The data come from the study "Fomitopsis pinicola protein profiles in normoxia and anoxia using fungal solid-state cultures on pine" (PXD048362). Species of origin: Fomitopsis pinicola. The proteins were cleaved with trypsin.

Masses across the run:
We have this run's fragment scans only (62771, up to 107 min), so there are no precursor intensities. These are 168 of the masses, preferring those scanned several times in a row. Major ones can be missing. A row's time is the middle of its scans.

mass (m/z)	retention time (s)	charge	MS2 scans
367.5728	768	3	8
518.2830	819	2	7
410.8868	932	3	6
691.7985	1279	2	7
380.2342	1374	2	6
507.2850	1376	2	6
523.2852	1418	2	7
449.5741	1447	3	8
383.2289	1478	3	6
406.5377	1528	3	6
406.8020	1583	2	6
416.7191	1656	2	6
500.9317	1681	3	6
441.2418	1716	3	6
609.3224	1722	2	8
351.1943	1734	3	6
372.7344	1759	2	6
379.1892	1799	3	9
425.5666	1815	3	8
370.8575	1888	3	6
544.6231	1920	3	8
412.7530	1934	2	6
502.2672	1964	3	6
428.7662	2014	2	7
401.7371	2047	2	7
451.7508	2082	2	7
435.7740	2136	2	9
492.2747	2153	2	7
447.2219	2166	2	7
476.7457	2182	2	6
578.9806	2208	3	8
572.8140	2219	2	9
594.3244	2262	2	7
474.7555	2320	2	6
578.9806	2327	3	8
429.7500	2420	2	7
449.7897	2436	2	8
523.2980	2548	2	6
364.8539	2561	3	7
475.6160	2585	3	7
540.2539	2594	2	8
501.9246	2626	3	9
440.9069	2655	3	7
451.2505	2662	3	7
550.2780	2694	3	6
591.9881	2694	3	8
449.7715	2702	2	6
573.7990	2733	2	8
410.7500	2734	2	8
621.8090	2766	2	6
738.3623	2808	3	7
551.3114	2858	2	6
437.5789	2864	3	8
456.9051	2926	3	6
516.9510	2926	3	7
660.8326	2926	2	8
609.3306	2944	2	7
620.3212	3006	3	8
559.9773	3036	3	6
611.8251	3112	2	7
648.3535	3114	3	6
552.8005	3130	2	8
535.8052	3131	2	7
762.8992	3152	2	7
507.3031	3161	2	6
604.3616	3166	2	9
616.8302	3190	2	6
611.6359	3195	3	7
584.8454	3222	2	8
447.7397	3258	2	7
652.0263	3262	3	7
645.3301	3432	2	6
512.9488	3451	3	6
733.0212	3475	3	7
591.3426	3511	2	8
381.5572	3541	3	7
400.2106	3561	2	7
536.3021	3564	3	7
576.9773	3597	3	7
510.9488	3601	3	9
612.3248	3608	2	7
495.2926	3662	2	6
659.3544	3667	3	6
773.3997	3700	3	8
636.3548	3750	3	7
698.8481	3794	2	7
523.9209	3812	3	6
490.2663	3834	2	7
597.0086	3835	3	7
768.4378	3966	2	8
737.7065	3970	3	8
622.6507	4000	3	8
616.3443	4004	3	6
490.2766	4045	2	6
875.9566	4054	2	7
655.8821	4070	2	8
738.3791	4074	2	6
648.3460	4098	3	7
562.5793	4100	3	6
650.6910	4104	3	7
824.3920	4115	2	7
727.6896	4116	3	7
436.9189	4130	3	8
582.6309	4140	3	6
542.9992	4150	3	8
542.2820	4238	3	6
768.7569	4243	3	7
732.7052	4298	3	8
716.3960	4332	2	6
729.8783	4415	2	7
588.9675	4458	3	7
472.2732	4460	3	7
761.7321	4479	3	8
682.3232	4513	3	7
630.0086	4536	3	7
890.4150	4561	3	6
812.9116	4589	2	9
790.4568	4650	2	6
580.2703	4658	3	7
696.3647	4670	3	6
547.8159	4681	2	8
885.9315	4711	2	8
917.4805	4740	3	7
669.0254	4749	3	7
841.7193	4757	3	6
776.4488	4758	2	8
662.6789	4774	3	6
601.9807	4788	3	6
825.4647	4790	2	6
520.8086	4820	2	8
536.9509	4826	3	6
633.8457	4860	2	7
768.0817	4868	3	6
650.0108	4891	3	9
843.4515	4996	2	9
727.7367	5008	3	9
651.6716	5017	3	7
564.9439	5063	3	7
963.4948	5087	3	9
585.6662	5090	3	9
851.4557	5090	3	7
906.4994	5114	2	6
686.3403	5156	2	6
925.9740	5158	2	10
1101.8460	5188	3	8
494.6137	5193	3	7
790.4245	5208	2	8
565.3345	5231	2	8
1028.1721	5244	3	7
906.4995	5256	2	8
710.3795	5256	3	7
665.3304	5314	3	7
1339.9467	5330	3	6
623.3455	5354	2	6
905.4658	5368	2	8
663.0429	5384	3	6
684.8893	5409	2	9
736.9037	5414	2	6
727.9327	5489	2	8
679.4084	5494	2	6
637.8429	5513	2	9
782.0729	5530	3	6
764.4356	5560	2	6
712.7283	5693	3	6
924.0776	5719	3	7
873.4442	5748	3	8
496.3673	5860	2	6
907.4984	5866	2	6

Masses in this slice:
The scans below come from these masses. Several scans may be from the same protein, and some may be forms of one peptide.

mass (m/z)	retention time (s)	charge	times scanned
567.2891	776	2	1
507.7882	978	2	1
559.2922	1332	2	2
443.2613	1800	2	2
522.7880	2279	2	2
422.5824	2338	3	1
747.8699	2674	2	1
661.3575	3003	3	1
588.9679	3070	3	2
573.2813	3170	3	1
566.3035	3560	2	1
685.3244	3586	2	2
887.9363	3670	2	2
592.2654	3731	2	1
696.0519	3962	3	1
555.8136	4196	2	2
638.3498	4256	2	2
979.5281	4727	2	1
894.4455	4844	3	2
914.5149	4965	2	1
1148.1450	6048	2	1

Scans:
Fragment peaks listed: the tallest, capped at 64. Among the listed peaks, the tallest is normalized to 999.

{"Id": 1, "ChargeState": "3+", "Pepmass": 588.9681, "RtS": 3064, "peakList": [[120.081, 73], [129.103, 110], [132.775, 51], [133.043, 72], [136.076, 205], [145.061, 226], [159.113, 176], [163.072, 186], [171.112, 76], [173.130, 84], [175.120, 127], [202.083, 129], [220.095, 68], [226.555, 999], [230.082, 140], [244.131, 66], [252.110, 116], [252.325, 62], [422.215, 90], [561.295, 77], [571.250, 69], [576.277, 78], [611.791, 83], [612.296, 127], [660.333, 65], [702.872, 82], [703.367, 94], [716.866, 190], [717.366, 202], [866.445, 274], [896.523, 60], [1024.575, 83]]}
Proposed peptide: GGHGISLDEERAPLIGSG [strong, 90%]
Fragment annotation: 145.061 = y2-H2O | 717.366 = b14 2+ isotope | 716.866 = b14 2+ | 163.072 = y2 | 202.083 = y3-H2O | 252.110 = b3 | 422.215 = b5 | 611.791 = b12 2+ | 576.277 = b11 2+ | 220.095 = y3

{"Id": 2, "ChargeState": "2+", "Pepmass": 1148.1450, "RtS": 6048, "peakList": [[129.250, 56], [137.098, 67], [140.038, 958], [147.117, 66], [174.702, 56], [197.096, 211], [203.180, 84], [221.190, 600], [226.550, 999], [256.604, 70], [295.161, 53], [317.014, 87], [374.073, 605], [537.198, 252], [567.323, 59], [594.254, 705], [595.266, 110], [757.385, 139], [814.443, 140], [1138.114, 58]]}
Proposed peptide: IPGADIPIVHRVLETHDVVSK [very weak, 30%]
Fragment annotation: 567.323 = b6

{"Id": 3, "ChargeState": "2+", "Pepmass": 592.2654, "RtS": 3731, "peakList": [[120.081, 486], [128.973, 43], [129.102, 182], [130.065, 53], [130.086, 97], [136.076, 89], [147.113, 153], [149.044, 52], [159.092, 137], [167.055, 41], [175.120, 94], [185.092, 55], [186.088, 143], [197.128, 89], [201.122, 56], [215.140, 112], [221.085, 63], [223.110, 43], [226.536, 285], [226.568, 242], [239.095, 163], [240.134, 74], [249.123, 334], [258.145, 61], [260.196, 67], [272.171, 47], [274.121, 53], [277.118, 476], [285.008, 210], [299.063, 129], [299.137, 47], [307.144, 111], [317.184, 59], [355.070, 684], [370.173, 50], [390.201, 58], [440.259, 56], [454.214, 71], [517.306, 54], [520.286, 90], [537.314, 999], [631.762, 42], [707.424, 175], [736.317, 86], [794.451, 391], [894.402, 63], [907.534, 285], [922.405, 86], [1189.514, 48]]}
Proposed peptide: (ac)-AANASC(cam)IFC(cam)K [strong, 90%]
Fragment annotation: 120.081 = immonium F | 129.102 = y1-H2O | 147.113 = y1 | 307.144 = y2 | 130.086 = y1-NH3 | 454.214 = y3 | 185.092 = b2 | 370.173 = b4 | 299.137 = b3

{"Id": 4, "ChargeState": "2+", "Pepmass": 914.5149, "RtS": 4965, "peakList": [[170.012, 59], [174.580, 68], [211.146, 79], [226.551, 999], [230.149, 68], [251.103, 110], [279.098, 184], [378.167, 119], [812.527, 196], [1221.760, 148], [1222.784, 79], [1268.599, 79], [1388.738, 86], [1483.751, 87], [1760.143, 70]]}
Proposed peptide: DYVAASPLAQPQLILTK [moderate, 80%]; or DYVAASPLAQPQLLLTK [very weak, 10%]
The sequence fits with Ile and with Leu.
Fragment annotation for the first candidate: 812.527 = y7 | 279.098 = b2 | 1221.760 = y11 | 378.167 = b3 | 251.103 = a2 | 230.149 = y2-H2O

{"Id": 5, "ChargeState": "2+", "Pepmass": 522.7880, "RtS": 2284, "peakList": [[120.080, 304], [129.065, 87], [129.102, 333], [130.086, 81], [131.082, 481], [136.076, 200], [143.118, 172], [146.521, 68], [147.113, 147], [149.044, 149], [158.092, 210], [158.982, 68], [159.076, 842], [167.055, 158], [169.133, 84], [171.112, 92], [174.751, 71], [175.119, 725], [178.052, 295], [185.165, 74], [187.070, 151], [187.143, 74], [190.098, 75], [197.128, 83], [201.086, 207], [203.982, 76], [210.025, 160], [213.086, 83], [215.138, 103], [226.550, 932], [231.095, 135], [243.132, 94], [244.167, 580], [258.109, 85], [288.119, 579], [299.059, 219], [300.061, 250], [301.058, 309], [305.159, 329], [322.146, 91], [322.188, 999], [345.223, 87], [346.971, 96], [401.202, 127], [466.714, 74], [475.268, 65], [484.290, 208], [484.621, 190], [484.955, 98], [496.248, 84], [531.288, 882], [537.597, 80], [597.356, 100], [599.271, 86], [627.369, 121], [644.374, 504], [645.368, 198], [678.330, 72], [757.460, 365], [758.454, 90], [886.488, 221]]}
Proposed peptide: SAELIGEAVR [very strong, 99%]
Fragment annotation: 531.288 = y5 | 159.076 = b2 | 175.119 = y1 | 288.119 = b3 | 644.374 = y6 | 131.082 = a2 | 757.460 = y7 | 886.488 = y8 | 158.092 = y1-NH3 | 401.202 = b4 | 345.223 = y3 | 258.109 = GEA internal

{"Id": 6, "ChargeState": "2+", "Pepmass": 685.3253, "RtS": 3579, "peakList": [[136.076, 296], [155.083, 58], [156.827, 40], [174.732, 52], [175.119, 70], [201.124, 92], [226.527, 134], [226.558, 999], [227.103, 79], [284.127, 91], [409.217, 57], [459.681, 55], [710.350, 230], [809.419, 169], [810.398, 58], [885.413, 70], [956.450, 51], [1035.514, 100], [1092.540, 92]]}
Proposed peptide: GGYGPEVSDVFSR [strong, 95%]
Fragment annotation: 136.076 = immonium Y | 710.350 = y6 | 809.419 = y7 | 1035.514 = y9 | 1092.540 = y10 | 284.127 = GPE internal | 175.119 = y1 | 409.217 = y3

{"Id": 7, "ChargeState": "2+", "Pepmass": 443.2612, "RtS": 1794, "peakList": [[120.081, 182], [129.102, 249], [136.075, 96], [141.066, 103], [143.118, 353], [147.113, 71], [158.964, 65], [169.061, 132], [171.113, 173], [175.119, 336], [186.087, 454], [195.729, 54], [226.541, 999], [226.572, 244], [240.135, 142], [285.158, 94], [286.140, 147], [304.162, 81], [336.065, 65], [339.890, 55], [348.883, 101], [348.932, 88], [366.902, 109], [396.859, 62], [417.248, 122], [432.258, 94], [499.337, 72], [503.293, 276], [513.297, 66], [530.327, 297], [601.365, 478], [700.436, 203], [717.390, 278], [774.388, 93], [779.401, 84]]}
Proposed peptide: ANVALIER [very strong, 99%]
Fragment annotation: 601.365 = y5 | 186.087 = b2 | 175.119 = y1 | 530.327 = y4 | 700.436 = y6 | 169.061 = b2-NH3 | 417.248 = y3 | 285.158 = b3 | 304.162 = y2 | 513.297 = y4-NH3
Probably co-isolated: GLDVAGTVR, charge 2, m/z 444.25; its peaks: 171.113 = b2 | 286.140 = b3 | 432.258 = y4 | 503.293 = y5 | 717.390 = y7

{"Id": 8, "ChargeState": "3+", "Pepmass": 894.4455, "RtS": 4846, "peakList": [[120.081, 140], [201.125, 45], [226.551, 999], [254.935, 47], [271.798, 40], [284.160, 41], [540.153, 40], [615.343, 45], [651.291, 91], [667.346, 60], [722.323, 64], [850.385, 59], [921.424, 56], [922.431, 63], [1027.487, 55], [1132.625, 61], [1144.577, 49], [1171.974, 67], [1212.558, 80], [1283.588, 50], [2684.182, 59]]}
Proposed peptide: SITASPSQTDVIVVAGSFAQAGSTAC(cam)R [strong, 90%]
Fragment annotation: 120.081 = immonium F | 651.291 = y6 | 1212.558 = y12 | 722.323 = y7 | 922.431 = y9 isotope | 850.385 = y8 | 921.424 = y9 | 1283.588 = y13 | 201.125 = b2 | 284.160 = b3-H2O

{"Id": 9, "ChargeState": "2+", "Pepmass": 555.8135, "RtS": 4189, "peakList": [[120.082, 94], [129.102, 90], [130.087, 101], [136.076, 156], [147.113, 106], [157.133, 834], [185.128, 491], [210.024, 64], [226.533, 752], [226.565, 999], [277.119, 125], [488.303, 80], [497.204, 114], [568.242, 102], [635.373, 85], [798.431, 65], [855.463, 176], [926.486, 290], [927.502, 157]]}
Proposed peptide: ALAGYFEIVK [very strong, 99%]
Fragment annotation: 157.133 = a2 | 185.128 = b2 | 926.486 = y8 | 855.463 = y7 | 136.076 = immonium Y | 277.119 = FE internal | 497.204 = GYFE internal | 147.113 = y1 | 130.087 = y1-NH3 | 120.082 = immonium F | 129.102 = y1-H2O | 635.373 = y5 | 488.303 = y4 | 798.431 = y6

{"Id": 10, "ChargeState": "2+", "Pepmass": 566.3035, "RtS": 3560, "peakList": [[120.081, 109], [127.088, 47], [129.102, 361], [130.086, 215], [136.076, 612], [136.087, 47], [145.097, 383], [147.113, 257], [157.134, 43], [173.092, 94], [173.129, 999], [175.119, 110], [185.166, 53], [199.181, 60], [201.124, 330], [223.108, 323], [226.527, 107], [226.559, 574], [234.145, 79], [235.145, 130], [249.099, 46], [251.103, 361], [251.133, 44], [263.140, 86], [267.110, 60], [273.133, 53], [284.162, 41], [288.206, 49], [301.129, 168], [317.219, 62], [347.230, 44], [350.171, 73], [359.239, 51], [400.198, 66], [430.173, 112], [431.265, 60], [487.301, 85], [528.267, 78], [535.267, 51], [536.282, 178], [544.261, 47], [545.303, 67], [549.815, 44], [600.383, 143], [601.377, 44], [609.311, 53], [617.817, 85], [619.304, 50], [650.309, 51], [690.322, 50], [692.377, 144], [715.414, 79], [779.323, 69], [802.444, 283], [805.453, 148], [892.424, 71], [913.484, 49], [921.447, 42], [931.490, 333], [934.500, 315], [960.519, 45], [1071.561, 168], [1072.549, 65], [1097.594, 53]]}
Proposed peptide: SLETQVADIR [weak, 45%]
Fragment annotation: 173.129 = a2 | 931.490 = y8 | 201.124 = b2 | 802.444 = y7 | 175.119 = y1 | 913.484 = y8-H2O | 288.206 = y2
Probably co-isolated: ISYVYHELFNNGIK, charge 3, m/z 566.29; its peaks: 147.113 = y1 | 317.219 = y3 | 431.265 = y4 | 545.303 = y5 | 692.377 = y6 | 805.453 = y7 | 892.424 = b7 | 934.500 = y8 | 1071.561 = y9

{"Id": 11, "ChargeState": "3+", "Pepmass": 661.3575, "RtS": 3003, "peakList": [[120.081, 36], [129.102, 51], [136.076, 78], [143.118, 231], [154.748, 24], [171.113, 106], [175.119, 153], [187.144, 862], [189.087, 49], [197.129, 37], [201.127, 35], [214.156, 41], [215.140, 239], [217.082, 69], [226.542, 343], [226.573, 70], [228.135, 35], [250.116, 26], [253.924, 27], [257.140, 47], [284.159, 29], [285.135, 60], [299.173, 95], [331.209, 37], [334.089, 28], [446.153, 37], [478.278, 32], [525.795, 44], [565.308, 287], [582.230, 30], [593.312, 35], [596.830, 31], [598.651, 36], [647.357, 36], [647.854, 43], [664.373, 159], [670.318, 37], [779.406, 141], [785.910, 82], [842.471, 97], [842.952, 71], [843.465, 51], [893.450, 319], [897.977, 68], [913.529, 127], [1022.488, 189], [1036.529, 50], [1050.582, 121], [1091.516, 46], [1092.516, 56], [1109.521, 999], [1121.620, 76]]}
Proposed peptide: AVQLNYTAAHANLQQAIR [very strong, 99%]
Fragment annotation: 143.118 = a2 | 175.119 = y1 | 913.529 = y8 | 1050.582 = y9 | 171.113 = b2 | 299.173 = b3 | 785.910 = y14 2+ | 136.076 = immonium Y | 1121.620 = y10 | 897.977 = y16-NH3 2+ | 525.795 = y9 2+ | 647.854 = y12 2+ isotope | 647.357 = y12 2+ | 596.830 = y11 2+

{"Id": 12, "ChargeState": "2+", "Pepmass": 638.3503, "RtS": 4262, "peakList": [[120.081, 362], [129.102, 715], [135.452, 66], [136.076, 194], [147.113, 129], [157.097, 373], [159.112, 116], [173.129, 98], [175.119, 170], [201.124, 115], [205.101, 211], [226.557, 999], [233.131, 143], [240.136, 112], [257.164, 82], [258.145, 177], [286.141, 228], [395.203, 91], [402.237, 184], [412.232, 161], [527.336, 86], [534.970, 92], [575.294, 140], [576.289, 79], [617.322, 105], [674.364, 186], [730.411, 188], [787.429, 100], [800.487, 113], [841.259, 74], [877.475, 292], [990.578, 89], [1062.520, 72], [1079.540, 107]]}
Proposed peptide: GDLLFLTNPSAK [very strong, 99%]
Fragment annotation: 129.102 = y1-H2O | 120.081 = immonium F | 877.475 = y8 | 286.141 = b3 | 730.411 = y7 | 402.237 = y4 | 258.145 = a3 | 147.113 = y1 | 201.124 = y2-NH3 | 617.322 = y6 | 990.578 = y9

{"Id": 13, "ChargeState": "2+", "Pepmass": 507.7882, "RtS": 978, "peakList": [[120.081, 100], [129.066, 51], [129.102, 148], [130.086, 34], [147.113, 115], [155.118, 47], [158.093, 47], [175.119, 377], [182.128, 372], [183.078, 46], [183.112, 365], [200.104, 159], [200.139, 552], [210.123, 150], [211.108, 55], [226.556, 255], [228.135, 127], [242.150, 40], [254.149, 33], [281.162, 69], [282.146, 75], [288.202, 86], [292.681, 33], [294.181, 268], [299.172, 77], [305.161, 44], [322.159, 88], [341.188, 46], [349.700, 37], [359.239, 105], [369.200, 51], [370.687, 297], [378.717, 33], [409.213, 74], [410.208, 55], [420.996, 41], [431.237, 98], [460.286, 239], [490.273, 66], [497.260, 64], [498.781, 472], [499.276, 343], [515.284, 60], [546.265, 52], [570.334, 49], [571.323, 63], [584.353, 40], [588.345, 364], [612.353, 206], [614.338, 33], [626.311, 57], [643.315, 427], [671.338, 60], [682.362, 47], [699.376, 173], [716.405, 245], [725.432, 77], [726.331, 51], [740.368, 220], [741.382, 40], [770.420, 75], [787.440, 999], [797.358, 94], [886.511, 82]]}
Proposed peptide: QVAQQTALR [very strong, 99%]
Fragment annotation: 787.440 = y7 | 200.139 = a2 | 498.781 = prec-H2O 2+ | 175.119 = y1 | 588.345 = y5 | 499.276 = prec-NH3 2+ | 716.405 = y6 | 460.286 = y4 | 699.376 = y6-NH3 | 200.104 = AQ internal | 210.123 = b2-H2O | 228.135 = b2 | 359.239 = y3 | 288.202 = y2 | 886.511 = y8 | 299.172 = b3 | 282.146 = b3-NH3 | 770.420 = y7-NH3 | 281.162 = b3-H2O | 571.323 = y5-NH3 | 211.108 = b2-NH3 | 570.334 = y5-H2O | 158.093 = y1-NH3 | 349.700 = y6-H2O 2+
Probably co-isolated: GGRVEIIANDQGHR, charge 3, m/z 507.93; its peaks: 369.200 = y3 | 497.260 = y4 | 725.432 = b7 | 726.331 = y6 | 797.358 = y7

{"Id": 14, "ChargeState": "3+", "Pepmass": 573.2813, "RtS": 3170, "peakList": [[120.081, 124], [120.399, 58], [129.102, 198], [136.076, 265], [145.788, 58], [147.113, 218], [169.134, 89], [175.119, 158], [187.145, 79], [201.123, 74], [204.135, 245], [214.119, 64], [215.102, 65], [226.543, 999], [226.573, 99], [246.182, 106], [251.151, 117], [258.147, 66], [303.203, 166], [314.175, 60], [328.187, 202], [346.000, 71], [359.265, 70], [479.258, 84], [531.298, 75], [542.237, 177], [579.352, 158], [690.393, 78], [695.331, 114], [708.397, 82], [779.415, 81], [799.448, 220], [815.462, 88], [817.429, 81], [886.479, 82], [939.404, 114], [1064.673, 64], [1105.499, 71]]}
Proposed peptide: LHLDSEEDAEYIVGK [very strong, 99%]
Fragment annotation: 136.076 = immonium Y | 204.135 = y2 | 147.113 = y1 | 129.102 = y1-H2O | 303.203 = y3 | 579.352 = y5 | 251.151 = b2 | 695.331 = b6 | 939.404 = b8 | 479.258 = b4 | 708.397 = y6 | 690.393 = y6-H2O

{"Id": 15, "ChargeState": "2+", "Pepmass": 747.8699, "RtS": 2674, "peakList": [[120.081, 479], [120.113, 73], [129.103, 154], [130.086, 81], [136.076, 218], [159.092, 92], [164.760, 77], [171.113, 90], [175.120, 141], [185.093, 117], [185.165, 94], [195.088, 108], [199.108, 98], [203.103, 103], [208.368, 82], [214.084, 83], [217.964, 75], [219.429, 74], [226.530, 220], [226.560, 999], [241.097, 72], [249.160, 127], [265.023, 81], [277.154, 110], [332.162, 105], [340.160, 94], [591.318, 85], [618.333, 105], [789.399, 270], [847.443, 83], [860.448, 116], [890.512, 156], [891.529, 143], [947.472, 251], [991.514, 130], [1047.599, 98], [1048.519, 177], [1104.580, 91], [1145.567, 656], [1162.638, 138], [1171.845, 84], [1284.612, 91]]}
Proposed peptide: TTFPTSAGNPQFAR [very strong, 99%]
Fragment annotation: 1145.567 = y11 | 120.081 = immonium F | 789.399 = y7 | 947.472 = y9 | 1048.519 = y10 | 175.120 = y1 | 185.093 = b2-H2O | 860.448 = y8 | 332.162 = b3-H2O | 618.333 = y5 | 203.103 = b2 | 340.160 = NPQ internal

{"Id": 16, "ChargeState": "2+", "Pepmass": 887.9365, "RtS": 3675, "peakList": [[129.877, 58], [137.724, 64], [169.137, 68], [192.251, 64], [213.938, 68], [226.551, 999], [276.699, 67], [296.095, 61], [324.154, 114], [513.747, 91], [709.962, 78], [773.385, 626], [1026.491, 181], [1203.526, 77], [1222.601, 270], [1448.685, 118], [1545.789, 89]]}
Proposed peptide: QTPPEPVPESEVYFR [strong, 90%]
Fragment annotation: 773.385 = y13 2+ | 1222.601 = y10 | 1026.491 = y8 | 1448.685 = y12 | 324.154 = PPE internal | 513.747 = y8 2+ | 1545.789 = y13

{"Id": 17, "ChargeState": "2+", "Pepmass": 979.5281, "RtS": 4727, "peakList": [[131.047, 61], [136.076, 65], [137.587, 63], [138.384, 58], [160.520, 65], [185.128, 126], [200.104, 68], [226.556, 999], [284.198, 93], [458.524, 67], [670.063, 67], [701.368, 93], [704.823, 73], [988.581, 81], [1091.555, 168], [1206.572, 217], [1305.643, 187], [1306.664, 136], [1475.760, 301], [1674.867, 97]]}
Proposed peptide: IAVAQGLVDYNILQNNGR [strong, 90%]
Fragment annotation: 1475.760 = y13 | 1206.572 = y10 | 1305.643 = y11 | 1091.555 = y9 | 185.128 = b2 | 1674.867 = y15 | 701.368 = y6 | 284.198 = b3 | 200.104 = AQ internal | 136.076 = immonium Y

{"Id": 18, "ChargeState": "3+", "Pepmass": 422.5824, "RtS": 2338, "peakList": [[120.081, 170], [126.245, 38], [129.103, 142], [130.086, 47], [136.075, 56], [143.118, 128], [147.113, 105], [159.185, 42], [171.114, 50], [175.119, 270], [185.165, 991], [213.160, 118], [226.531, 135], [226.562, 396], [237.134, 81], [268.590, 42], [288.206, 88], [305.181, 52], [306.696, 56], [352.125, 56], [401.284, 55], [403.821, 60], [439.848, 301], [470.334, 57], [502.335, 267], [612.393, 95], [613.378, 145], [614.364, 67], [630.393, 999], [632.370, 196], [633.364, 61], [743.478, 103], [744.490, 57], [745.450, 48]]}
Proposed peptide: GLLQGHSATLLR [strong, 90%]
Fragment annotation: 175.119 = y1 | 502.335 = y4 | 143.118 = a2 | 288.206 = y2 | 401.284 = y3 | 171.114 = b2

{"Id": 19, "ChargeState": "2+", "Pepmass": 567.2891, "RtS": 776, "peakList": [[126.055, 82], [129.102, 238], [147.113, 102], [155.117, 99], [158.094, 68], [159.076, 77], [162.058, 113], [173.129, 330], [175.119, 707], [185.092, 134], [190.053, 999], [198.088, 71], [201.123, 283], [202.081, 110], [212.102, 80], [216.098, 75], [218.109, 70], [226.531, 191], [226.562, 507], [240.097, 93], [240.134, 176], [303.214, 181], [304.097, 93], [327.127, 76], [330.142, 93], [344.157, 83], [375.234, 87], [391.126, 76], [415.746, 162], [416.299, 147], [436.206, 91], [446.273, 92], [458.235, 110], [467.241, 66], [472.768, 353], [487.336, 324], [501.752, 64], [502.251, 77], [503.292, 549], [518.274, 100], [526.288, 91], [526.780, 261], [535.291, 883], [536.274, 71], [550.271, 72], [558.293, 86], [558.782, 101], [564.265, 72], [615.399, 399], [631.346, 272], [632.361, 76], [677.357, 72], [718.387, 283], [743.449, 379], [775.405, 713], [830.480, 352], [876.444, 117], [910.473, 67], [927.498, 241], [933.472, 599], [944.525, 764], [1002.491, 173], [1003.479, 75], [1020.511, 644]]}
Proposed peptide: (ac)-M(ox)NSQQALKR [very strong, 99%]
Fragment annotation: 190.053 = b1 | 535.291 = prec-CH4SO 2+ | 944.525 = y8 | 175.119 = y1 | 615.399 = y5 | 743.449 = y6 | 472.768 = y8 2+ | 830.480 = y7 | 487.336 = y4 | 927.498 = y8-NH3 | 303.214 = y2 | 415.746 = y7 2+ | 416.299 = y3 | 162.058 = a1 | 558.782 = prec-NH3 2+ | 240.097 = b2-CH4SO | 330.142 = NSQ internal | 304.097 = b2 | 558.293 = prec-H2O 2+ | 344.157 = SQQ internal | 327.127 = b3-CH4SO | 391.126 = b3 | 158.094 = y1-NH3
Probably co-isolated: LSGTGSQGATVR, charge 2, m/z 567.30; its peaks: 201.123 = b2 | 375.234 = y3 | 446.273 = y4 | 503.292 = y5 | 718.387 = y7 | 775.405 = y8 | 933.472 = y10 | 1020.511 = y11

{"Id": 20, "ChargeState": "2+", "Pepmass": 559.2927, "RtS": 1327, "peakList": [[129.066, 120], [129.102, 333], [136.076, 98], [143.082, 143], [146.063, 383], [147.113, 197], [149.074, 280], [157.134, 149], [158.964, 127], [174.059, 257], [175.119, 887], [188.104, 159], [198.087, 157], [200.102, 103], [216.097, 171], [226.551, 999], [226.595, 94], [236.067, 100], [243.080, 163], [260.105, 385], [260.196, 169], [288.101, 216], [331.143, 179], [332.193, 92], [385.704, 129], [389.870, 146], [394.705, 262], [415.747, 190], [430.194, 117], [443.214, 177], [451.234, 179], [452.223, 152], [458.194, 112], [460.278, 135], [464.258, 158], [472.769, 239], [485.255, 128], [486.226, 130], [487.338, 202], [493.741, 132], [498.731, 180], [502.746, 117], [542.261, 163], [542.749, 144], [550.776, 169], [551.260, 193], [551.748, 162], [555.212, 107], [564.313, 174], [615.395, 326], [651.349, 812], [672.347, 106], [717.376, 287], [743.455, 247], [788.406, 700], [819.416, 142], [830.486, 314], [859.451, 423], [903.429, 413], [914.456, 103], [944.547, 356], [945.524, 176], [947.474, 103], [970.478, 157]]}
Relative to scan 19, this peptide measures about 15.99 Da lighter. Shared peaks include scan 19's y1, y4, y5, y6, y7, y7 2+ and y8 2+. Shifted by that mass: that scan's b1 to 174.059, b2 to 288.101.
Proposed peptide: (ac)-MNSQQALKR [very strong, 99%]
Fragment annotation: 175.119 = y1 | 260.105 = a2 | 146.063 = a1 | 615.395 = y5 | 830.486 = y7 | 174.059 = b1 | 743.455 = y6 | 472.769 = y8 2+ | 288.101 = b2 | 487.338 = y4 | 415.747 = y7 2+ | 550.776 = prec-NH3 2+ | 464.258 = y8-NH3 2+

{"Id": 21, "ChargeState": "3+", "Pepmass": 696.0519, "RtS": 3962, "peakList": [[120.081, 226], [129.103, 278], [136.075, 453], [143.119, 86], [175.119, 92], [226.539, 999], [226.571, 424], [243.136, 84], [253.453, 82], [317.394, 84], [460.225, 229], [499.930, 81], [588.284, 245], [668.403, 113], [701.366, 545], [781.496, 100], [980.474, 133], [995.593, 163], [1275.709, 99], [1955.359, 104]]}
Proposed peptide: KIAVAQGLVDYNILQNNGR [strong, 90%]
Fragment annotation: 701.366 = y6 | 136.075 = immonium Y | 588.284 = y5 | 460.225 = y4 | 995.593 = b10 | 668.403 = b7 | 781.496 = b8 | 175.119 = y1

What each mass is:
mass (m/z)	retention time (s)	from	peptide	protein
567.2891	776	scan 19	(ac)-M(ox)NSQQALKR	Prohibitin (S8G4B0)
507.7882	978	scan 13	QVAQQTALR	Prohibitin (S8G4B0)
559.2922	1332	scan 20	(ac)-MNSQQALKR	Prohibitin (S8G4B0)
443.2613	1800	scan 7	ANVALIER	PCI domain-containing protein (S8E7A2)
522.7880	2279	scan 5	SAELIGEAVR	Prohibitin (S8G4B0)
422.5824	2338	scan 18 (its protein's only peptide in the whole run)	GLLQGHSATLLR	Mitochondrial carrier (A0A165L546) (rests on one peptide)
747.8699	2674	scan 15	TTFPTSAGNPQFAR	PCI domain-containing protein (S8E7A2)
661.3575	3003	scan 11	AVQLNYTAAHANLQQAIR	PCI domain-containing protein (S8E7A2)
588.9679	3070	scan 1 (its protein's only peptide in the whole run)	GGHGISLDEERAPLIGSG	Uncharacterized protein (S8EPL3) (rests on one peptide)
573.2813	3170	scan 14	LHLDSEEDAEYIVGK	PCI domain-containing protein (S8E7A2)
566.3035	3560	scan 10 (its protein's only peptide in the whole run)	SLETQVADIR (only a guess)	Zn(2)-C6 fungal-type domain-containing protein (A0A165UKF3), if the peptide is right (rests on one peptide)
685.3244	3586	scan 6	GGYGPEVSDVFSR	PCI domain-containing protein (S8E7A2)
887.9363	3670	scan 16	QTPPEPVPESEVYFR	PCI domain-containing protein (S8E7A2)
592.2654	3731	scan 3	(ac)-AANASC(cam)IFC(cam)K	Adenosine 5'-monophosphoramidase HNT1 (S8FA81)
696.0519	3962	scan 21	KIAVAQGLVDYNILQNNGR	Adenosine 5'-monophosphoramidase HNT1 (S8FA81)
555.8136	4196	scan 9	ALAGYFEIVK	PCI domain-containing protein (S8E7A2)
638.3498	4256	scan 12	GDLLFLTNPSAK	Signal peptidase complex catalytic subunit SEC11 (S8DZ08)
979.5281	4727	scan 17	IAVAQGLVDYNILQNNGR	Adenosine 5'-monophosphoramidase HNT1 (S8FA81)
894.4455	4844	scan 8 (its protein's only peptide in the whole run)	SITASPSQTDVIVVAGSFAQAGSTAC(cam)R	SH3 domain-containing protein (S8E974) (rests on one peptide)
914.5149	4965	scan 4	DYVAASPLAQPQLILTK (I or L uncertain)	Signal peptidase complex catalytic subunit SEC11 (S8DZ08)
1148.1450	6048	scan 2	IPGADIPIVHRVLETHDVVSK (only a guess)	Signal peptidase complex catalytic subunit SEC11 (S8DZ08), if the peptide is right

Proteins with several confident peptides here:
- Scans 3, 17 and 21: 3 peptides of Adenosine 5'-monophosphoramidase HNT1 (FOMPIDRAFT_1025729, S8FA81, Fomitopsis schrenkii). These scans cover residues 2-11 and 70-88 of its 138 residues.
- Scans 4 and 12: 2 peptides of Signal peptidase complex catalytic subunit SEC11 (FOMPIDRAFT_1167486, S8DZ08, Fomitopsis schrenkii). These scans cover residues 63-74 and 107-123 of its 187 residues. Scan 2 may belong here too.
- Scans 5, 13, 19 and 20: 3 peptides of Prohibitin (FOMPIDRAFT_1021463, S8G4B0, Fomitopsis schrenkii). These scans cover residues 1-9, 215-223 and 248-257 of its 309 residues.
- Scans 6, 7, 9, 11, 14, 15 and 16: 7 peptides of PCI domain-containing protein (FOMPIDRAFT_1146329, S8E7A2, Fomitopsis schrenkii). These scans cover residues 39-46, 117-131, 238-251, 261-278, 321-330, 391-405 and 430-442 of its 503 residues.